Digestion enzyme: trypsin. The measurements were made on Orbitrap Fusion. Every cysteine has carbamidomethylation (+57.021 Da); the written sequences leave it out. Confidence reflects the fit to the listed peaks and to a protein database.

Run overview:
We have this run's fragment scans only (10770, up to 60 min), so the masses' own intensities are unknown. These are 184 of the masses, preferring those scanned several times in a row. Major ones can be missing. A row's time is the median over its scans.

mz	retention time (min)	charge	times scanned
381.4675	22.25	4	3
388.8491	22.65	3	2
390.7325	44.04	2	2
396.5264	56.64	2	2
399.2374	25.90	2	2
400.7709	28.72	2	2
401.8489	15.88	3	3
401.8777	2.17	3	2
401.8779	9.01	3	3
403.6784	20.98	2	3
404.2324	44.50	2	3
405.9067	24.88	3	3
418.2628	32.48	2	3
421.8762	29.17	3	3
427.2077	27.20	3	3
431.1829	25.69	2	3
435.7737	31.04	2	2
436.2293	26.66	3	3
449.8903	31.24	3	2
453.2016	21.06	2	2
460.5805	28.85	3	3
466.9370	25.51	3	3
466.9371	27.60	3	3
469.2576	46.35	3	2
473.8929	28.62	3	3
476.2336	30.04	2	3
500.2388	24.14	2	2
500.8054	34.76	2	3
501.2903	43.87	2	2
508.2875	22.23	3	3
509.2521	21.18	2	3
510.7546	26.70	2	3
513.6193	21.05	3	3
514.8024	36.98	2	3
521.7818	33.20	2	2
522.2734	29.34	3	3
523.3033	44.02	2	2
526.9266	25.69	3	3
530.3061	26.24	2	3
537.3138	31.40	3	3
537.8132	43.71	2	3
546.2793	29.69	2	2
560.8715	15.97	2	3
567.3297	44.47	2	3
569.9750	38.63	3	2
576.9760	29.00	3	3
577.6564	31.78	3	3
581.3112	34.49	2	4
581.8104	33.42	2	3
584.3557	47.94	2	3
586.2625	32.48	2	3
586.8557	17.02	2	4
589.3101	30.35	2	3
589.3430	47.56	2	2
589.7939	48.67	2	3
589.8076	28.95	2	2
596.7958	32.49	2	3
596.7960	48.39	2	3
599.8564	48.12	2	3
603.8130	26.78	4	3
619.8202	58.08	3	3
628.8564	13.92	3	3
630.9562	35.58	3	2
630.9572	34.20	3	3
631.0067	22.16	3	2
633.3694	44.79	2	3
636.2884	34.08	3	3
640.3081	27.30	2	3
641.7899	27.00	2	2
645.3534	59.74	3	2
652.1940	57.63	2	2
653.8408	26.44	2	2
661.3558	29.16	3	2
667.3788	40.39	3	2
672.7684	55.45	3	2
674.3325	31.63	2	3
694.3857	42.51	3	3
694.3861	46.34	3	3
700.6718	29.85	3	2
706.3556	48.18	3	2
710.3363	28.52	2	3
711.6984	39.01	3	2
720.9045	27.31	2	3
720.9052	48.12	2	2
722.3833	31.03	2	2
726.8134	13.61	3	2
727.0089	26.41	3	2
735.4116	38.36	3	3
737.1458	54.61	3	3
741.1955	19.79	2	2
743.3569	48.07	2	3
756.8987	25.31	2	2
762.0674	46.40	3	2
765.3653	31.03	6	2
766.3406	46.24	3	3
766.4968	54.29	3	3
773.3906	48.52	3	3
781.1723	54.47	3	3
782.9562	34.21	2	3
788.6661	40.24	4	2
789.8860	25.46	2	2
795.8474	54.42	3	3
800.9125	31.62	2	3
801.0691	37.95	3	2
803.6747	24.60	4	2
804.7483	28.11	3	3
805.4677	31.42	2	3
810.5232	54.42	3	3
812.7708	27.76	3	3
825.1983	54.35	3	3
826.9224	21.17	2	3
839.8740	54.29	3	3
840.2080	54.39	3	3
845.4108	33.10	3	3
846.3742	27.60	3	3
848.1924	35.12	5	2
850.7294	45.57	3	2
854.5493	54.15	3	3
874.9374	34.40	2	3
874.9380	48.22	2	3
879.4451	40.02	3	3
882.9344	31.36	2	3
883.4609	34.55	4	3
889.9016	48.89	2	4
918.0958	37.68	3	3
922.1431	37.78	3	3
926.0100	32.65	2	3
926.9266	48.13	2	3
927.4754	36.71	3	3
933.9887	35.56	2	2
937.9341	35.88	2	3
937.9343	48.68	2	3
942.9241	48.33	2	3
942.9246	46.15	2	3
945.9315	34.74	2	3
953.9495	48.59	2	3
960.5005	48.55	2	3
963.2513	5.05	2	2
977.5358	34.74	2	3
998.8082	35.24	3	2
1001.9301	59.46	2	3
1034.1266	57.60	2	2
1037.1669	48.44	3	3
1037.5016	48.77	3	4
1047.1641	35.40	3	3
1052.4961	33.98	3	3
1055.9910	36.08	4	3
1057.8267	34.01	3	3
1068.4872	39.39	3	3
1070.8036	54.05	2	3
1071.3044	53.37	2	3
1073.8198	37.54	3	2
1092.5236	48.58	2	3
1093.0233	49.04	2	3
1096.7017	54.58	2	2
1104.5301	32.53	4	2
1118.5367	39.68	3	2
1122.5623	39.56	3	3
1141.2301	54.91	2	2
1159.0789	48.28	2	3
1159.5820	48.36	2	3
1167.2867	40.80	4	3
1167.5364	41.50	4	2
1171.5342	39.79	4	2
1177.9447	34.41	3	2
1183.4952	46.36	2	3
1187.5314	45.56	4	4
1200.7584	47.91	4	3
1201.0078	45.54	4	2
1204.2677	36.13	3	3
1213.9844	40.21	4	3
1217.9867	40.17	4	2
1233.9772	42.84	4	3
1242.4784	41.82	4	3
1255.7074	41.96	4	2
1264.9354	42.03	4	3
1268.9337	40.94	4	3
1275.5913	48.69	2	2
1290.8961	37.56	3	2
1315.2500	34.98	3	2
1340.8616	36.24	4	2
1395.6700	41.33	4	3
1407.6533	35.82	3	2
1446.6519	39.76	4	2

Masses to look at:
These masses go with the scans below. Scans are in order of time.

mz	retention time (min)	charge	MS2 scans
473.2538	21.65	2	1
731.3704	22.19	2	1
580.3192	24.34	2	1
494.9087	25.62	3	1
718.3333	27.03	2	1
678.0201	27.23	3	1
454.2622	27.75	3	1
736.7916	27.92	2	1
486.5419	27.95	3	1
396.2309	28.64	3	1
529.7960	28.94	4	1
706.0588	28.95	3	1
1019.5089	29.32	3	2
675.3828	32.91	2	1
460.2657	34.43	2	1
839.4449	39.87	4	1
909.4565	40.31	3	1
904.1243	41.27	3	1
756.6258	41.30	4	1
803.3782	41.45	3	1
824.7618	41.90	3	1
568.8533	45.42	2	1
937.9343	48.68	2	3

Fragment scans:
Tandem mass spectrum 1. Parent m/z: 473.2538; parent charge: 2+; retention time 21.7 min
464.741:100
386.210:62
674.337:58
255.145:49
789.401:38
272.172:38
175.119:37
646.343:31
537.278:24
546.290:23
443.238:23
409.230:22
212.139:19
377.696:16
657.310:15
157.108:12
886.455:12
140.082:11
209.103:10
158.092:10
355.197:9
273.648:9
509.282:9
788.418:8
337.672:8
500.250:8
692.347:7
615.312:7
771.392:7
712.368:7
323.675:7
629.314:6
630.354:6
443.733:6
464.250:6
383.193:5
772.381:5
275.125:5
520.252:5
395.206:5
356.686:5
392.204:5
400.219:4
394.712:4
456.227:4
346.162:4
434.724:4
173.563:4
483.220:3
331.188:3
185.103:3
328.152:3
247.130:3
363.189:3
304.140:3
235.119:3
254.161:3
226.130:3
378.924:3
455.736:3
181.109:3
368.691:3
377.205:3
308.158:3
First choice: TLGQHHPR [very likely]
What each peak is: 157.108 [y1-H2O] | 158.092 [y1-NH3] | 175.119 [y1] | 235.119 [internal-HP] | 247.130 [internal-HH-CO] | 254.161 [y2-H2O] | 255.145 [y2-NH3] | 272.172 [y2] | 273.648 [y4 2+] | 275.125 [internal-HH] | 337.672 [b6 2+] | 383.193 [b4-NH3] | 392.204 [y3-NH3] | 400.219 [b4] | 409.230 [y3] | 464.250 [precursor-H2O 2+] | 464.741 [precursor-NH3 2+] | 509.282 [a5] | 520.252 [b5-NH3] | 537.278 [b5] | 546.290 [y4] | 646.343 [a6] | 657.310 [b6-NH3] | 674.337 [b6] | 771.392 [b7]

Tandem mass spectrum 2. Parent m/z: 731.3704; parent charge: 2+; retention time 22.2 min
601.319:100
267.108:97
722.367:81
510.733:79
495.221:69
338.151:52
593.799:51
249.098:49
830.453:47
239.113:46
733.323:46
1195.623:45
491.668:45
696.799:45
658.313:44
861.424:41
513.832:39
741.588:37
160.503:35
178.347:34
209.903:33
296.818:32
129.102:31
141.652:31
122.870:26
First choice: HEIDHTKPEVEK [near certain]
What each peak is: 129.102 [y1-H2O] | 239.113 [a2] | 249.098 [b2-H2O] | 267.108 [b2] | 495.221 [b4] | 593.799 [b10 2+] | 601.319 [y5] | 658.313 [b11 2+] | 722.367 [precursor-H2O 2+] | 733.323 [b6] | 830.453 [y7] | 861.424 [b7] | 1195.623 [y10]

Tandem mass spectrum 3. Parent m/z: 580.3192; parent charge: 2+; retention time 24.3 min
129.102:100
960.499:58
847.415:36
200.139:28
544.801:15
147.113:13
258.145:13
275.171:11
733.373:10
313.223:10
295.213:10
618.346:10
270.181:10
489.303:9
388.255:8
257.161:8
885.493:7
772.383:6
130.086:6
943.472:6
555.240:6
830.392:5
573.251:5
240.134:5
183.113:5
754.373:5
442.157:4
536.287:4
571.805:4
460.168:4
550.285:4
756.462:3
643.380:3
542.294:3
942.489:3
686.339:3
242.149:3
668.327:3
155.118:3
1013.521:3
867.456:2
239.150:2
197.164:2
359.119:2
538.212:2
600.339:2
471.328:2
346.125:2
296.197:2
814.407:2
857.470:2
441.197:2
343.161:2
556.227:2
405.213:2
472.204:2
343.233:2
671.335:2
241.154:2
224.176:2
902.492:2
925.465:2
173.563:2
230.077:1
First choice: AKLNDETLQK [near certain]
What each peak is: 129.102 [y1-H2O] | 130.086 [y1-NH3] | 147.113 [y1] | 183.113 [b2-NH3] | 200.139 [b2] | 230.077 [internal-ND] | 242.149 [internal-LQ] | 257.161 [y2-H2O] | 258.145 [y2-NH3] | 275.171 [y2] | 295.213 [b3-H2O] | 296.197 [b3-NH3] | 313.223 [b3] | 343.161 [internal-LND] | 346.125 [internal-DET] | 359.119 [internal-NDE] | 388.255 [y3] | 460.168 [internal-NDET] | 472.204 [internal-LNDE] | 489.303 [y4] | 536.287 [y9-NH3 2+] | 542.294 [b5] | 544.801 [y9 2+] | 571.805 [precursor-NH3 2+] | 600.339 [y5-H2O] | 618.346 [y5] | 671.335 [b6] | 733.373 [y6] | 754.373 [b7-H2O] | 772.383 [b7] | 830.392 [y7-NH3] | 847.415 [y7] | 867.456 [b8-H2O] | 942.489 [y8-H2O] | 943.472 [y8-NH3] | 960.499 [y8] | 1013.521 [b9]

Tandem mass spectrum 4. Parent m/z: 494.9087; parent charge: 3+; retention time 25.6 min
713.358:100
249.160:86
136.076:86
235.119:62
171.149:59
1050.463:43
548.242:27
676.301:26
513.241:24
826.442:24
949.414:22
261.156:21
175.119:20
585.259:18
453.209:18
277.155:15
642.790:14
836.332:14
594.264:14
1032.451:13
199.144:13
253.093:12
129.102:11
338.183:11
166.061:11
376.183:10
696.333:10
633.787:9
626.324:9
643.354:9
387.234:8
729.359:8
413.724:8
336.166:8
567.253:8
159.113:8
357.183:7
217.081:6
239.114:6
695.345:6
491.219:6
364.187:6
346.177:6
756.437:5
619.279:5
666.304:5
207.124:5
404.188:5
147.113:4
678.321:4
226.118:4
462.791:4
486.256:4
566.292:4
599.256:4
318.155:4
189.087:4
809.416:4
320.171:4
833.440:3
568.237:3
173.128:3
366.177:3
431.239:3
First choice: VVPHTLCGAGSNDR [near certain]
What each peak is: 171.149 [a2] | 175.119 [y1] | 199.144 [b2] | 318.155 [internal-PHT-H2O] | 336.166 [internal-PHT] | 404.188 [y3] | 491.219 [y4] | 548.242 [y5] | 585.259 [y11-H2O 2+] | 594.264 [y11 2+] | 619.279 [y6] | 633.787 [y12-H2O 2+] | 642.790 [y12 2+] | 666.304 [internal-PHTLCG] | 676.301 [y7] | 836.332 [y8] | 949.414 [y9] | 1032.451 [y10-H2O] | 1050.463 [y10]

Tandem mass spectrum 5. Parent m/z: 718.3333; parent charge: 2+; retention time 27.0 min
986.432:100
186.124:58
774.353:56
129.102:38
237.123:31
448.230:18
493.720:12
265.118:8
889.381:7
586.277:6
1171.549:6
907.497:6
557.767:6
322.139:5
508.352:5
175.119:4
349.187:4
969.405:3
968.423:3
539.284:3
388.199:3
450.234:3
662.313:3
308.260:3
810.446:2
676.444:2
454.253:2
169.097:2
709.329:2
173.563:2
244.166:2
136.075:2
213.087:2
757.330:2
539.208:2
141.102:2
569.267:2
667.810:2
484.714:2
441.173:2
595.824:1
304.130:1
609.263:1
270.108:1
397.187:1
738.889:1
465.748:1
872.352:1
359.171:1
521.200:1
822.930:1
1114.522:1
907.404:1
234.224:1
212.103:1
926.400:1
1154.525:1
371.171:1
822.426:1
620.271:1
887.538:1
First choice: TYGKPDGPGDAW[+15.9949]R [likely]
What each peak is: 136.075 [immonium Y] | 175.119 [y1] | 186.124 [internal-GK] | 212.103 [internal-GPG] | 213.087 [internal-PD] | 237.123 [a2] | 265.118 [b2] | 270.108 [internal-PDG] | 304.130 [b3-H2O] | 322.139 [b3] | 349.187 [internal-YGK] | 359.171 [y6 2+] | 448.230 [y3] | 450.234 [b4] | 484.714 [y9-H2O 2+] | 493.720 [y9 2+] | 539.208 [internal-PDGPGD] | 557.767 [y10 2+] | 586.277 [y11 2+] | 662.313 [b6] | 667.810 [y12 2+] | 709.329 [precursor-H2O 2+] | 757.330 [y7-NH3] | 774.353 [y7] | 872.352 [y8-NH3] | 889.381 [y8] | 968.423 [y9-H2O] | 969.405 [y9-NH3] | 986.432 [y9] | 1114.522 [y10] | 1154.525 [y11-NH3] | 1171.549 [y11]

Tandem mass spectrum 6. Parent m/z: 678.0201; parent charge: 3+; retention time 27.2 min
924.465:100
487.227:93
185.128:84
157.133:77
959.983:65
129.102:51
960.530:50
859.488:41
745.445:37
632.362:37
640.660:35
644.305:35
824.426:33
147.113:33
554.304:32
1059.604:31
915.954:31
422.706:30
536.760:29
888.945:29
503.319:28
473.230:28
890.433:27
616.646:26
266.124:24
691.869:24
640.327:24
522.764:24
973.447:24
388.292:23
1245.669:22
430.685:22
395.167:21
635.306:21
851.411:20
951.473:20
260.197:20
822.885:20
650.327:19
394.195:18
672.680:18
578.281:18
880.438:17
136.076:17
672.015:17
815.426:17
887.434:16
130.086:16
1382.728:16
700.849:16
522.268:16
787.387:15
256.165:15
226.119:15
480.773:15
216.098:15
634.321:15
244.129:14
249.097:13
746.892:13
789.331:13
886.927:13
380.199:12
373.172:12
First choice: LAAEHQHGEVTNLEDKIK [near certain]
What each peak is: 129.102 [y1-H2O] | 130.086 [y1-NH3] | 147.113 [y1] | 157.133 [a2] | 185.128 [b2] | 216.098 [internal-TN] | 244.129 [internal-DK] | 256.165 [b3] | 260.197 [y2] | 266.124 [internal-HQ] | 373.172 [internal-EDK] | 388.292 [y3] | 394.195 [b7 2+] | 395.167 [internal-EHQ] | 422.706 [b8 2+] | 480.773 [y8 2+] | 487.227 [b9 2+] | 503.319 [y4] | 522.268 [b5] | 536.760 [b10 2+] | 578.281 [b11-H2O 2+] | 616.646 [y16 3+] | 632.362 [y5] | 635.306 [b12-H2O 2+] | 640.327 [y17 3+] | 640.660 [y17 3+ isotope] | 644.305 [b12 2+] | 650.327 [b6] | 672.015 [precursor-H2O 3+] | 691.869 [y12 2+] | 700.849 [b13 2+] | 745.445 [y6] | 746.892 [y13-H2O 2+] | 787.387 [b7] | 815.426 [y14-H2O 2+] | 822.885 [b15 2+] | 824.426 [y14 2+] | 859.488 [y7] | 880.438 [y15-NH3 2+] | 886.927 [b16 2+] | 887.434 [b16 2+ isotope] | 888.945 [y15 2+] | 915.954 [y16-NH3 2+] | 924.465 [y16 2+] | 951.473 [y17-NH3 2+] | 959.983 [y17 2+] | 960.530 [y8] | 973.447 [b9] | 1059.604 [y9] | 1245.669 [y11] | 1382.728 [y12]

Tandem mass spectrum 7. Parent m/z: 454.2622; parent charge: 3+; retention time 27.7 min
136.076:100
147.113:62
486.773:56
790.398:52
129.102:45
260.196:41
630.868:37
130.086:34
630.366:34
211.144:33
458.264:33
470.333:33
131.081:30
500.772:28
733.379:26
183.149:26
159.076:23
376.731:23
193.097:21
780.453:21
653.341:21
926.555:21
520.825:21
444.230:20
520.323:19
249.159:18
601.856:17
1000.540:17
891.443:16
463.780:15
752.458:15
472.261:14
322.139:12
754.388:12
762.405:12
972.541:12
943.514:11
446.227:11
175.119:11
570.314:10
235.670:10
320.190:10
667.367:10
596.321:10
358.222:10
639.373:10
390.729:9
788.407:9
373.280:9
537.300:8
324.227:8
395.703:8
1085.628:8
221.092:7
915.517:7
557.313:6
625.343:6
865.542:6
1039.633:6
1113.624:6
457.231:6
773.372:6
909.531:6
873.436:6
First choice: TGYIYRHPLIK [near certain]
What each peak is: 129.102 [y1-H2O] | 130.086 [y1-NH3] | 131.081 [a2] | 136.076 [immonium Y] | 147.113 [y1] | 159.076 [b2] | 183.149 [internal-PL-CO] | 193.097 [internal-GY-CO] | 211.144 [internal-PL] | 221.092 [internal-GY] | 235.670 [y4 2+] | 260.196 [y2] | 322.139 [b3] | 324.227 [internal-PLI] | 373.280 [y3] | 446.227 [b7 2+] | 457.231 [internal-YRH] | 463.780 [y7 2+] | 470.333 [y4] | 520.323 [y8 2+] | 520.825 [y8 2+ isotope] | 570.314 [internal-IYRH] | 596.321 [internal-YIYR] | 601.856 [y9 2+] | 630.366 [y10 2+] | 630.868 [y10 2+ isotope] | 754.388 [b6] | 873.436 [b7-H2O] | 891.443 [b7] | 909.531 [y7-NH3] | 926.555 [y7] | 1039.633 [y8]

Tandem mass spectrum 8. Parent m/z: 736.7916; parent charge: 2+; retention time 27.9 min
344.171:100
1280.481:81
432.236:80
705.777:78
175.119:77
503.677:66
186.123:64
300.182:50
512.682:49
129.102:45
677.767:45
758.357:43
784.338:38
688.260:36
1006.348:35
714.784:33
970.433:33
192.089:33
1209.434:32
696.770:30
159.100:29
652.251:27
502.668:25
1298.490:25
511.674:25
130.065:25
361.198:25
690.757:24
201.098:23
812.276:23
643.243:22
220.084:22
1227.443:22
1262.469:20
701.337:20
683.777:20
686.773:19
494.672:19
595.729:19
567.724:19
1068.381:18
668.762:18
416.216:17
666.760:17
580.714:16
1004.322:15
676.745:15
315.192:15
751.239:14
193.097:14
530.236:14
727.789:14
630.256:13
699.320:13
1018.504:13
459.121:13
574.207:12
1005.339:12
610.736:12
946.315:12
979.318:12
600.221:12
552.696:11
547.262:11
First choice: TYGKPDGPGDAWR with an iron(III) ion in place of three protons (+52.911 Da) (unlocalised) [very likely]
What each peak is: 175.119 [y1] | 344.171 [y2-NH3] | 361.198 [y2] | 432.236 [y3] | 530.236 [y4-NH3] | 547.262 [y4] | 595.729 [y11-H2O 2+] | 701.337 [y6] | 727.789 [precursor-H2O 2+] | 758.357 [y7] | 1005.339 [y9-H2O]

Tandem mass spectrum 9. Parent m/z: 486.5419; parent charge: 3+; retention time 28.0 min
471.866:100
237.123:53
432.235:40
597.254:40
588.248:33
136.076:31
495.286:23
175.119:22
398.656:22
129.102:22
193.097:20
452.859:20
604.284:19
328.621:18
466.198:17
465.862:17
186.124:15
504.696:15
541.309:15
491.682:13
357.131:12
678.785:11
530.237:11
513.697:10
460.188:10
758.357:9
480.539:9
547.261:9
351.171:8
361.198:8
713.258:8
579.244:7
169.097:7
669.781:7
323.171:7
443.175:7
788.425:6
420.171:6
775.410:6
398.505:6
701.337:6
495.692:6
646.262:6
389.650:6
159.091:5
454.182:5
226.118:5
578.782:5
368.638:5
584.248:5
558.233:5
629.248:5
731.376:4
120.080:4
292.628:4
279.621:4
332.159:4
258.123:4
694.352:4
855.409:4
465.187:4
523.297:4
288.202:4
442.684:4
Against scan 8, the neutral mass is about 14.96 Da lighter. Shared peaks include scan 8's y1, y2, y3, y4, y6 and y7.
First choice: TYGKPDGPGDAWR plus a calcium ion in place of two protons (+37.947 Da), site not determined [very likely]
What each peak is: 136.076 [immonium Y] | 159.091 [immonium W] | 175.119 [y1] | 186.124 [internal-GK] | 237.123 [a2] | 258.123 [internal-AW] | 351.171 [y6 2+] | 361.198 [y2] | 398.505 [y11 3+] | 432.235 [y3] | 452.859 [y12 3+] | 480.539 [precursor-H2O 3+] | 495.692 [y9-H2O 2+] | 504.696 [y9 2+] | 513.697 [b10 2+] | 530.237 [y4-NH3] | 547.261 [y4] | 588.248 [y11-H2O 2+] | 597.254 [y11 2+] | 604.284 [y5] | 669.781 [y12-H2O 2+] | 678.785 [y12 2+] | 701.337 [y6] | 758.357 [y7]

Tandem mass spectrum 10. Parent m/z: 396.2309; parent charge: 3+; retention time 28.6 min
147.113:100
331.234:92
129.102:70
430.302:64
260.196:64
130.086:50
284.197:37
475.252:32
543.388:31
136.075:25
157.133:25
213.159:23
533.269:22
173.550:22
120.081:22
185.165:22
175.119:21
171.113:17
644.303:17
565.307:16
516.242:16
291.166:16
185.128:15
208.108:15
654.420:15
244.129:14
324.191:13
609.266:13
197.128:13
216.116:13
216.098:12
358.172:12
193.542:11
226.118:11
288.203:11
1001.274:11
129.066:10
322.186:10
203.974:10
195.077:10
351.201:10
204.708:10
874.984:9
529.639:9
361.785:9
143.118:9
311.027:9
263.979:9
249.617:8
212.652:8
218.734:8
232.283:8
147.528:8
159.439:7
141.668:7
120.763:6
First choice: DKNTGQLVALK [near certain]
What each peak is: 129.102 [y1-H2O] | 130.086 [y1-NH3] | 143.118 [internal-VA-CO] | 147.113 [y1] | 157.133 [internal-AL-CO] | 171.113 [internal-VA] | 185.128 [internal-AL] | 185.165 [internal-LV-CO] | 213.159 [internal-LV] | 216.098 [internal-NT] | 226.118 [b2-H2O] | 244.129 [b2] | 249.617 [b5-H2O 2+] | 260.196 [y2] | 284.197 [internal-LVA] | 331.234 [y3] | 358.172 [b3] | 430.302 [y4] | 516.242 [b5] | 543.388 [y5] | 644.303 [b6] | 654.420 [y6-NH3]

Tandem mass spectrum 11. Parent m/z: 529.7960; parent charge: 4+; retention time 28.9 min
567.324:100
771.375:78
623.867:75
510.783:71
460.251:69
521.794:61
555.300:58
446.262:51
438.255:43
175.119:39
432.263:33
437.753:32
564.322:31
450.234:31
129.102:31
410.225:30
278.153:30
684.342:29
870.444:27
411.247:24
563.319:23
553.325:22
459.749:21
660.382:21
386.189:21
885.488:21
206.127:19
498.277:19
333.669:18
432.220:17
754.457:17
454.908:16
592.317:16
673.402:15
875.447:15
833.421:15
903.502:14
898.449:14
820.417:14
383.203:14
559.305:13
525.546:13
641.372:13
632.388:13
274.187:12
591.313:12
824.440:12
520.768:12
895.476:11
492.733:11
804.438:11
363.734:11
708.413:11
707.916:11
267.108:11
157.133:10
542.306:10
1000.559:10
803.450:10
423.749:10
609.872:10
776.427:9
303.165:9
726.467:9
First choice: KRQEVIHELIVSEGSHVR [near certain]
What each peak is: 175.119 [y1] | 206.127 [y3 2+] | 267.108 [internal-HE] | 274.187 [y2] | 278.153 [y5 2+] | 333.669 [y6-H2O 2+] | 386.189 [y7 2+] | 411.247 [y3] | 446.262 [b7 2+] | 454.908 [y12 3+] | 498.277 [y4] | 510.783 [b8 2+] | 542.306 [b4] | 555.300 [y5] | 567.324 [b9 2+] | 623.867 [b10 2+] | 641.372 [b5] | 673.402 [b11 2+] | 684.342 [y6] | 707.916 [b12-H2O 2+] | 708.413 [b12-H2O 2+ isotope] | 726.467 [a6] | 754.457 [b6] | 771.375 [y7] | 870.444 [y8]

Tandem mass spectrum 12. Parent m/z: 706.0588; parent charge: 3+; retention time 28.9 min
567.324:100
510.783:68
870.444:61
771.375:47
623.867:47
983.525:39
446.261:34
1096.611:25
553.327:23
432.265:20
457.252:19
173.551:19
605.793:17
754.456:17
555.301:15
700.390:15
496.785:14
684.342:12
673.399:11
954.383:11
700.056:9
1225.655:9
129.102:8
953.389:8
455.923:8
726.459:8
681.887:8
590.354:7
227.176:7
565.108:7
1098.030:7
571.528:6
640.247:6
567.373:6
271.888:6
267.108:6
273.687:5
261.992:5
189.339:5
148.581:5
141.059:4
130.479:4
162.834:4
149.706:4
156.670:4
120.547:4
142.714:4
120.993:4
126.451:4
The same neutral mass as scan 11, in a different charge state and at about the same time. Shared peaks include scan 11's b8 2+, b9 2+, b10 2+, b11 2+, y5, y6, y7 and y8.
First choice: KRQEVIHELIVSEGSHVR [very likely]
What each peak is: 227.176 [internal-LI] | 267.108 [internal-HE] | 446.261 [b7 2+] | 510.783 [b8 2+] | 555.301 [y5] | 567.324 [b9 2+] | 623.867 [b10 2+] | 673.399 [b11 2+] | 684.342 [y6] | 700.056 [precursor-H2O 3+] | 700.390 [precursor-NH3 3+] | 726.459 [a6] | 754.456 [b6] | 771.375 [y7] | 870.444 [y8] | 983.525 [y9] | 1096.611 [y10] | 1225.655 [y11]

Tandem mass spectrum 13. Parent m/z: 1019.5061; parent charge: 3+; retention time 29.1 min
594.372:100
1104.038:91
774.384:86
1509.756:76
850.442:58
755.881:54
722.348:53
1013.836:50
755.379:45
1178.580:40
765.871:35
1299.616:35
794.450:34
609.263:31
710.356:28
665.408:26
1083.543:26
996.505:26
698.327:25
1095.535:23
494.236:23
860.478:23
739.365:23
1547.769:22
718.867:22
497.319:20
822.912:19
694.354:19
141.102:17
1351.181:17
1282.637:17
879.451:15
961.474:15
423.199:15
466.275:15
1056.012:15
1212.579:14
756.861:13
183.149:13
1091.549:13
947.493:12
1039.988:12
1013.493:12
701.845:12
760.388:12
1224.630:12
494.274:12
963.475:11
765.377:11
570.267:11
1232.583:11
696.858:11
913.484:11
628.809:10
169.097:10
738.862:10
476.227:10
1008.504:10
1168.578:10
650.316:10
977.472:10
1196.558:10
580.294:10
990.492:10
First choice: APTSHDLKPPNNFQPISESSDEAPPPRK [near certain]
What each peak is: 141.102 [a2] | 169.097 [b2] | 423.199 [internal-PTSH] | 476.227 [b5-H2O] | 494.236 [b5] | 494.274 [internal-HDLK] | 497.319 [y4] | 570.267 [internal-PPNNF] | 594.372 [y5] | 609.263 [b6] | 650.316 [y12 2+] | 665.408 [y6] | 694.354 [a7] | 698.327 [internal-PPNNFQ] | 701.845 [b13-NH3 2+] | 710.356 [b13 2+] | 722.348 [b7] | 755.379 [y14 2+] | 755.881 [y14 2+ isotope] | 765.377 [b14-H2O 2+] | 765.871 [b14-NH3 2+] | 774.384 [b14 2+] | 794.450 [y7] | 822.912 [b15 2+] | 850.442 [b8] | 879.451 [b16 2+] | 947.493 [b9] | 963.475 [y26 3+] | 996.505 [y9] | 1013.836 [precursor-NH3 3+] | 1083.543 [y10] | 1095.535 [y20-NH3 2+] | 1104.038 [y20 2+] | 1196.558 [b22 2+] | 1212.579 [y11] | 1224.630 [y22 2+] | 1299.616 [y12] | 1509.756 [y14] | 1547.769 [b14]

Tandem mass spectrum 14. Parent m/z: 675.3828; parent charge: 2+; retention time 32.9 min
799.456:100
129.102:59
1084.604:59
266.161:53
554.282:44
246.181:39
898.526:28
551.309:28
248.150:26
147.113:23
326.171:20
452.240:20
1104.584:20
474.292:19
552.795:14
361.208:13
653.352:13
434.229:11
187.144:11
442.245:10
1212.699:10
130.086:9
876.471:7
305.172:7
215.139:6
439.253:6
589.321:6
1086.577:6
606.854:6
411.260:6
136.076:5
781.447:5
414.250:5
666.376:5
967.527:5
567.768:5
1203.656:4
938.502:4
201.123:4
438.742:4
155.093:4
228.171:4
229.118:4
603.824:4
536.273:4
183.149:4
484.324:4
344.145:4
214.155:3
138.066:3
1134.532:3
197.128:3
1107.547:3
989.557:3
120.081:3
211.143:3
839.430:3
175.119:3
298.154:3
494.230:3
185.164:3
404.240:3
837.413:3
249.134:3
First choice: HKWVPLDIDVK [near certain]
What each peak is: 129.102 [y1-H2O] | 130.086 [y1-NH3] | 147.113 [y1] | 183.149 [internal-PL-CO] | 197.128 [internal-VP] | 201.123 [internal-LD-CO] | 211.143 [internal-PL] | 228.171 [y2-H2O] | 229.118 [internal-LD] | 246.181 [y2] | 248.150 [b2-H2O] | 249.134 [b2-NH3] | 266.161 [b2] | 326.171 [internal-PLD] | 344.145 [internal-DID] | 361.208 [y3] | 414.250 [internal-KWV] | 434.229 [b3-H2O] | 438.742 [b7 2+] | 439.253 [internal-PLDI] | 452.240 [b3] | 474.292 [y4] | 551.309 [b4] | 552.795 [b9 2+] | 554.282 [internal-PLDID] | 589.321 [y5] | 606.854 [y10 2+] | 653.352 [internal-PLDIDV] | 666.376 [precursor-H2O 2+] | 781.447 [y7-H2O] | 799.456 [y7] | 876.471 [b7] | 898.526 [y8] | 989.557 [b8] | 1084.604 [y9] | 1086.577 [b9-H2O] | 1104.584 [b9] | 1203.656 [b10] | 1212.699 [y10]

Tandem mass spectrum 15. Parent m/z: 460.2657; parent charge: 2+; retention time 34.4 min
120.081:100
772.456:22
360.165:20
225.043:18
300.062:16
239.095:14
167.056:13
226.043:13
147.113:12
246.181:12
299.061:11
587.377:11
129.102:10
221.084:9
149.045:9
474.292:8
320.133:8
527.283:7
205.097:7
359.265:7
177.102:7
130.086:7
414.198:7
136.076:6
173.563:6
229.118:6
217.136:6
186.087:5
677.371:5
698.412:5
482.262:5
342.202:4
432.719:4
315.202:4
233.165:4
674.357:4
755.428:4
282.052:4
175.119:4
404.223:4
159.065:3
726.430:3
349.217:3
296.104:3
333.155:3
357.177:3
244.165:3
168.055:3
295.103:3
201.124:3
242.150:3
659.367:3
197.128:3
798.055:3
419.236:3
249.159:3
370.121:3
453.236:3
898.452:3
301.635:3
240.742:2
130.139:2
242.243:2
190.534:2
First choice: FGQIDLVK [near certain]
What each peak is: 120.081 [immonium F] | 129.102 [y1-H2O] | 130.086 [y1-NH3] | 147.113 [y1] | 177.102 [a2] | 186.087 [internal-GQ] | 201.124 [internal-ID-CO] | 205.097 [b2] | 229.118 [internal-ID] | 242.150 [internal-QI] | 246.181 [y2] | 333.155 [b3] | 342.202 [internal-IDL] | 349.217 [y6-H2O 2+] | 357.177 [internal-QID] | 359.265 [y3] | 414.198 [internal-GQID] | 474.292 [y4] | 587.377 [y5] | 674.357 [b6] | 698.412 [y6-NH3] | 755.428 [y7-NH3] | 772.456 [y7]

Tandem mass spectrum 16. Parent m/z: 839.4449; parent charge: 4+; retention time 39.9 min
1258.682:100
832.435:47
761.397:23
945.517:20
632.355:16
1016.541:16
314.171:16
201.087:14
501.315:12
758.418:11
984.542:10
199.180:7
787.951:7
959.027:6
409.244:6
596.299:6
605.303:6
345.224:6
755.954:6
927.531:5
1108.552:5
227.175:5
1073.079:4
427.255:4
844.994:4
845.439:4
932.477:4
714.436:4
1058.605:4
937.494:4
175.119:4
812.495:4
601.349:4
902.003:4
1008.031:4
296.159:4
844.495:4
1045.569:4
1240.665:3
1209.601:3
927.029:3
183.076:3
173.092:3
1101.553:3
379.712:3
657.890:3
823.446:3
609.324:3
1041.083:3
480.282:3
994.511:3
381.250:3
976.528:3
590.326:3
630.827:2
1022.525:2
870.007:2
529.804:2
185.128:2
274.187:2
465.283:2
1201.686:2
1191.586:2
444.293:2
First choice: no confident match

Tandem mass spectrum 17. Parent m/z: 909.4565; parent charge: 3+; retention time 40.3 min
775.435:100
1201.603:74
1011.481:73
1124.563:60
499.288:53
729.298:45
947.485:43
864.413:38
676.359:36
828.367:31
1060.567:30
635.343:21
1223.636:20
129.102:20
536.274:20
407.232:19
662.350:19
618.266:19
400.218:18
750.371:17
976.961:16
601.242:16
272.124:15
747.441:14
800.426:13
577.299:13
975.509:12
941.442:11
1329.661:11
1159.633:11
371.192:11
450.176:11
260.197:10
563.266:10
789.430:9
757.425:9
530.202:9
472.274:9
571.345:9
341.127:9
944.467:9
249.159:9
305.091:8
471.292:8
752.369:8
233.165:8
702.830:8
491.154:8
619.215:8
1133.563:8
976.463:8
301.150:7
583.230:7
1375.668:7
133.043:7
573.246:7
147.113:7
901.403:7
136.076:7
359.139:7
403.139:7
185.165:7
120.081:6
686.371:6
First choice: LYKGDVVPTCGGGAQVIFNDVEM[+15.9949]LK [near certain]
What each peak is: 120.081 [immonium F] | 129.102 [y1-H2O] | 133.043 [immonium C(cam)] | 136.076 [immonium Y] | 147.113 [y1] | 249.159 [a2] | 260.197 [y2] | 272.124 [internal-GDV] | 301.150 [internal-KGD] | 341.127 [internal-PTC-H2O] | 359.139 [internal-PTC] | 371.192 [internal-GDVV] | 400.218 [internal-KGDV] | 407.232 [y3] | 472.274 [y4-CH4SO] | 530.202 [internal-PTCGGG] | 536.274 [y4] | 571.345 [y5-CH4SO] | 577.299 [b5] | 635.343 [y5] | 676.359 [b6] | 686.371 [y6-CH4SO] | 747.441 [a7] | 750.371 [y6] | 752.369 [b15 2+] | 757.425 [b7-H2O] | 775.435 [b7] | 864.413 [y7] | 944.467 [y18-CH4SO 2+] | 947.485 [y8-CH4SO] | 976.463 [y18 2+] | 976.961 [y18 2+ isotope] | 1011.481 [y8] | 1060.567 [y9-CH4SO] | 1124.563 [y9] | 1133.563 [b10] | 1159.633 [y10-CH4SO] | 1223.636 [y10] | 1375.668 [b14]
Looks chimeric with: CGSGEQPEWILLCDR (2+, m/z 910.41): 305.091 [b3] | 450.176 [y3] | 491.154 [b5] | 619.215 [b6] | 789.430 [y6] | 975.509 [y7] | 1201.603 [y9] | 1329.661 [y10]

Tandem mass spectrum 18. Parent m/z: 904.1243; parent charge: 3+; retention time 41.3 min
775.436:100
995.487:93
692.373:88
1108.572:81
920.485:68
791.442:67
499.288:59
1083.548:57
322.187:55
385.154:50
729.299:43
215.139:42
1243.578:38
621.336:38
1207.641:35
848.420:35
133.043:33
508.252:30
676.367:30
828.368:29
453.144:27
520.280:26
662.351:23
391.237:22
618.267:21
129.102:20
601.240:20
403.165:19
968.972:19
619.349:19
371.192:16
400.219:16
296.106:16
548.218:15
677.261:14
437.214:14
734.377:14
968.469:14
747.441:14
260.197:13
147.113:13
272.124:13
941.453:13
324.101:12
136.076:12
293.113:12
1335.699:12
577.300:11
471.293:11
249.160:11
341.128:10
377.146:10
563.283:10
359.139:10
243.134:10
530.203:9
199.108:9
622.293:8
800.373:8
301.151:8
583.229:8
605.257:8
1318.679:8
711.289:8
Compared with scan 17, the neutral mass is about 16.00 Da lighter. Recurring here: that scan's b5, b6, b7, y1 and y2. Shifted by that mass: scan 17's y3 to 391.237, y4 to 520.280, y5 to 619.349, y6 to 734.377, y7 to 848.420.
First choice: LYKGDVVPTCGGGAQVIFNDVEMLK [near certain]
What each peak is: 129.102 [y1-H2O] | 133.043 [immonium C(cam)] | 136.076 [immonium Y] | 147.113 [y1] | 249.160 [a2] | 260.197 [y2] | 272.124 [internal-GDV] | 301.151 [internal-KGD] | 341.128 [internal-PTC-H2O] | 359.139 [internal-PTC] | 371.192 [internal-GDVV] | 377.146 [internal-FND] | 391.237 [y3] | 400.219 [internal-KGDV] | 520.280 [y4] | 530.203 [internal-PTCGGG] | 577.300 [b5] | 619.349 [y5] | 676.367 [b6] | 734.377 [y6] | 747.441 [a7] | 775.436 [b7] | 848.420 [y7] | 968.469 [y18 2+] | 968.972 [y18 2+ isotope] | 995.487 [y8] | 1108.572 [y9] | 1207.641 [y10] | 1318.679 [y11-NH3] | 1335.699 [y11]

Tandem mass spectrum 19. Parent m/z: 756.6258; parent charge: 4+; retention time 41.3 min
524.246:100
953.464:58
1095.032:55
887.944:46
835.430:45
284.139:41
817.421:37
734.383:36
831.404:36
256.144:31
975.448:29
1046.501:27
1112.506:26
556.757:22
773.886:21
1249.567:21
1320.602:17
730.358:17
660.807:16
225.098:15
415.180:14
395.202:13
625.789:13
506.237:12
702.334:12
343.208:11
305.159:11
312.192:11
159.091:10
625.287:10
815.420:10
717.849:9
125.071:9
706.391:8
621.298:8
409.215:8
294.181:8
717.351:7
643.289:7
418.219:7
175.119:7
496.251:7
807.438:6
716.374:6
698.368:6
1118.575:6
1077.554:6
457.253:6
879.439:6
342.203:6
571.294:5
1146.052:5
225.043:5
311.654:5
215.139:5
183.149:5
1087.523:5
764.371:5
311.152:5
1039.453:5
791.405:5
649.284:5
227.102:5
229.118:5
First choice: HSGLEPLTPWMIDLLAHHCIMNNPAR [near certain]
What each peak is: 159.091 [immonium W] | 175.119 [y1] | 215.139 [internal-LT] | 225.098 [b2] | 227.102 [internal-EP] | 229.118 [internal-ID] | 256.144 [internal-PW-CO] | 284.139 [internal-PW] | 294.181 [internal-PLT-H2O] | 311.152 [b6 2+] | 312.192 [internal-PLT] | 342.203 [internal-IDL] | 343.208 [y3] | 395.202 [b4] | 409.215 [b8-H2O 2+] | 415.180 [internal-PWM] | 418.219 [b8 2+] | 457.253 [y4] | 496.251 [a5] | 506.237 [b5-H2O] | 524.246 [b5] | 556.757 [y9 2+] | 571.294 [y5] | 621.298 [b6] | 625.287 [y10 2+] | 625.789 [y10 2+ isotope] | 643.289 [internal-PWMID] | 660.807 [y11 2+] | 702.334 [y6] | 706.391 [a7] | 716.374 [b7-H2O] | 717.351 [y12 2+] | 717.849 [y12 2+ isotope] | 730.358 [y18 3+] | 734.383 [b7] | 773.886 [y13 2+] | 807.438 [a8] | 815.420 [y7] | 817.421 [b8-H2O] | 831.404 [y14 2+] | 835.430 [b8] | 879.439 [y15-NH3 2+] | 887.944 [y15 2+] | 953.464 [y16 2+] | 975.448 [y8] | 1046.501 [y17 2+] | 1095.032 [y18 2+] | 1112.506 [y9] | 1249.567 [y10] | 1320.602 [y11]

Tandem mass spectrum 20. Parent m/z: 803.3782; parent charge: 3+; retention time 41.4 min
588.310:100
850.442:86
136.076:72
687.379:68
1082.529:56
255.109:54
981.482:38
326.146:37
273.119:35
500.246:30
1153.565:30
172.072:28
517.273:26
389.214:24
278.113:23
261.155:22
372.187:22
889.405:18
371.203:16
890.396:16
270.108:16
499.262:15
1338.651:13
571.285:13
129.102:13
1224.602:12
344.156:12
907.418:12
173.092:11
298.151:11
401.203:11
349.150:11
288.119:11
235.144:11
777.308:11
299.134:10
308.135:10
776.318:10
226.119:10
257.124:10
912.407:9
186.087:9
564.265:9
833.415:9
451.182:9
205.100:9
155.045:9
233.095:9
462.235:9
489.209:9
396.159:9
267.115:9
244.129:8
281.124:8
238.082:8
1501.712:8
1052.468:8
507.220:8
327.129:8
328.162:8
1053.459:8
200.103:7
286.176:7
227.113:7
First choice: GNTAYDTALYNAATMYVAQQNK [near certain]
What each peak is: 129.102 [y1-H2O] | 136.076 [immonium Y] | 155.045 [b2-NH3] | 172.072 [b2] | 173.092 [internal-TA] | 186.087 [internal-NA] | 200.103 [internal-AQ] | 205.100 [internal-TM-CO] | 233.095 [internal-TM] | 244.129 [y2-NH3] | 255.109 [b3-H2O] | 257.124 [internal-QQ] | 261.155 [y2] | 270.108 [internal-DTA-H2O] | 273.119 [b3] | 278.113 [internal-YN] | 286.176 [internal-TAL] | 288.119 [internal-DTA] | 326.146 [b4-H2O] | 327.129 [b4-NH3] | 328.162 [internal-AQQ] | 344.156 [b4] | 349.150 [internal-YNA] | 371.203 [y3-H2O] | 372.187 [y3-NH3] | 389.214 [y3] | 396.159 [internal-TMY] | 401.203 [internal-DTAL] | 451.182 [internal-TAYD] | 462.235 [internal-ALYN] | 489.209 [b5-H2O] | 499.262 [y4-H2O] | 500.246 [y4-NH3] | 507.220 [b5] | 517.273 [y4] | 571.285 [y5-NH3] | 588.310 [y5] | 687.379 [y6] | 776.318 [b8-H2O] | 777.308 [b8-NH3] | 833.415 [y7-NH3] | 850.442 [y7] | 889.405 [b9-H2O] | 890.396 [b9-NH3] | 907.418 [b9] | 981.482 [y8] | 1052.468 [b10-H2O] | 1053.459 [b10-NH3] | 1082.529 [y9] | 1153.565 [y10] | 1224.602 [y11] | 1338.651 [y12] | 1501.712 [y13]

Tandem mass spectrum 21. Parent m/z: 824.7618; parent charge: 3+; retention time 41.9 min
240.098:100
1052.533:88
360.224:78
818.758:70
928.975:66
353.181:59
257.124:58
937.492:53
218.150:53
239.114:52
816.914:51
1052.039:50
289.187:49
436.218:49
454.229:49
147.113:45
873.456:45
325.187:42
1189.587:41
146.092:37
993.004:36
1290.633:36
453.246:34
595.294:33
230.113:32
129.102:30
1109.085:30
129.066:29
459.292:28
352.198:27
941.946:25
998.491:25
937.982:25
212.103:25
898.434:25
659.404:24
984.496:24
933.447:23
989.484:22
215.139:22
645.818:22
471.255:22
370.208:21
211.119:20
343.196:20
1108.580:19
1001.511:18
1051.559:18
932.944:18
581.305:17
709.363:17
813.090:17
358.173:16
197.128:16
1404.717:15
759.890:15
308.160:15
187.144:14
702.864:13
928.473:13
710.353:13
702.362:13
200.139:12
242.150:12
First choice: QQLTQQLTQLTHDYDSLVAAAK [near certain]
What each peak is: 129.102 [y1-H2O] | 147.113 [y1] | 187.144 [internal-LT-CO] | 197.128 [internal-LT-H2O] | 200.139 [y2-H2O] | 212.103 [internal-TQ-H2O] | 215.139 [internal-LT] | 218.150 [y2] | 230.113 [internal-TQ] | 239.114 [b2-H2O] | 240.098 [b2-NH3] | 242.150 [internal-QL] | 257.124 [b2] | 289.187 [y3] | 343.196 [y4-NH3] | 352.198 [b3-H2O] | 353.181 [b3-NH3] | 358.173 [internal-TQQ] | 360.224 [y4] | 370.208 [b3] | 453.246 [b4-H2O] | 454.229 [b4-NH3] | 459.292 [y5] | 471.255 [b4] | 581.305 [b5-H2O] | 595.294 [y11 2+] | 645.818 [y12 2+] | 659.404 [y7] | 702.362 [y13 2+] | 702.864 [y13 2+ isotope] | 709.363 [b6-H2O] | 710.353 [b6-NH3] | 816.914 [y15 2+] | 818.758 [precursor-H2O 3+] | 873.456 [y16 2+] | 898.434 [b15-H2O 2+] | 928.473 [y17-H2O 2+] | 928.975 [y17-NH3 2+] | 937.492 [y9] | 941.946 [b16-H2O 2+] | 993.004 [y18-NH3 2+] | 998.491 [b17-H2O 2+] | 1001.511 [y18 2+] | 1051.559 [b9-H2O] | 1052.039 [y19 2+] | 1052.533 [y10] | 1108.580 [y20 2+] | 1109.085 [y20 2+ isotope] | 1189.587 [y11] | 1290.633 [y12]

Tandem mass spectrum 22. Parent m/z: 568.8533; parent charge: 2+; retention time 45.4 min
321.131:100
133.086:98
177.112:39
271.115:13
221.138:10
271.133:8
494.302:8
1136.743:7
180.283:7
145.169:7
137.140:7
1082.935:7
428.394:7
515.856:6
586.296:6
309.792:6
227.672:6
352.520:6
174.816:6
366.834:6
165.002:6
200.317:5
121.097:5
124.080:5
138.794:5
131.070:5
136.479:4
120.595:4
First choice: none found

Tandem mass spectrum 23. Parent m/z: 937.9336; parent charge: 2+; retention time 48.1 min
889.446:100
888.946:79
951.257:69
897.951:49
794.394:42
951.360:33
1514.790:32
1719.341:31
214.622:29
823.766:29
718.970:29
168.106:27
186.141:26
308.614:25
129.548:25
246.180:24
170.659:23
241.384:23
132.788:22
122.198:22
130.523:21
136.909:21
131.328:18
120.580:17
First choice: not identified

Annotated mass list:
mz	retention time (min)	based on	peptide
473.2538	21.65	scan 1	TLGQHHPR
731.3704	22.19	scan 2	HEIDHTKPEVEK
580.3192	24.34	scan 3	AKLNDETLQK
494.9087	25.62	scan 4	VVPHTLCGAGSNDR
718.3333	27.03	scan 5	TYGKPDGPGDAW[+15.9949]R (uncertain)
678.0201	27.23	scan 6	LAAEHQHGEVTNLEDKIK
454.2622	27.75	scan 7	TGYIYRHPLIK
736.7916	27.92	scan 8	TYGKPDGPGDAWR with an iron(III) ion in place of three protons (+52.911 Da); the site is not settled
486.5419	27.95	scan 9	TYGKPDGPGDAWR with a calcium ion in place of two protons (+37.947 Da); the site is not settled
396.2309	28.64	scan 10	DKNTGQLVALK
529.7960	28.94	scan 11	KRQEVIHELIVSEGSHVR
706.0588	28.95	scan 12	KRQEVIHELIVSEGSHVR
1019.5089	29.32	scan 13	APTSHDLKPPNNFQPISESSDEAPPPRK
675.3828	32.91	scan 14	HKWVPLDIDVK
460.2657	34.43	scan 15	FGQIDLVK
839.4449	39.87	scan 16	unknown
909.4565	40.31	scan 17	LYKGDVVPTCGGGAQVIFNDVEM[+15.9949]LK
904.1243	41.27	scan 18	LYKGDVVPTCGGGAQVIFNDVEMLK
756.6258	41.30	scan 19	HSGLEPLTPWMIDLLAHHCIMNNPAR
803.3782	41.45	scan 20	GNTAYDTALYNAATMYVAQQNK
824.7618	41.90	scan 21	QQLTQQLTQLTHDYDSLVAAAK
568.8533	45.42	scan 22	unknown
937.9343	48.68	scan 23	unknown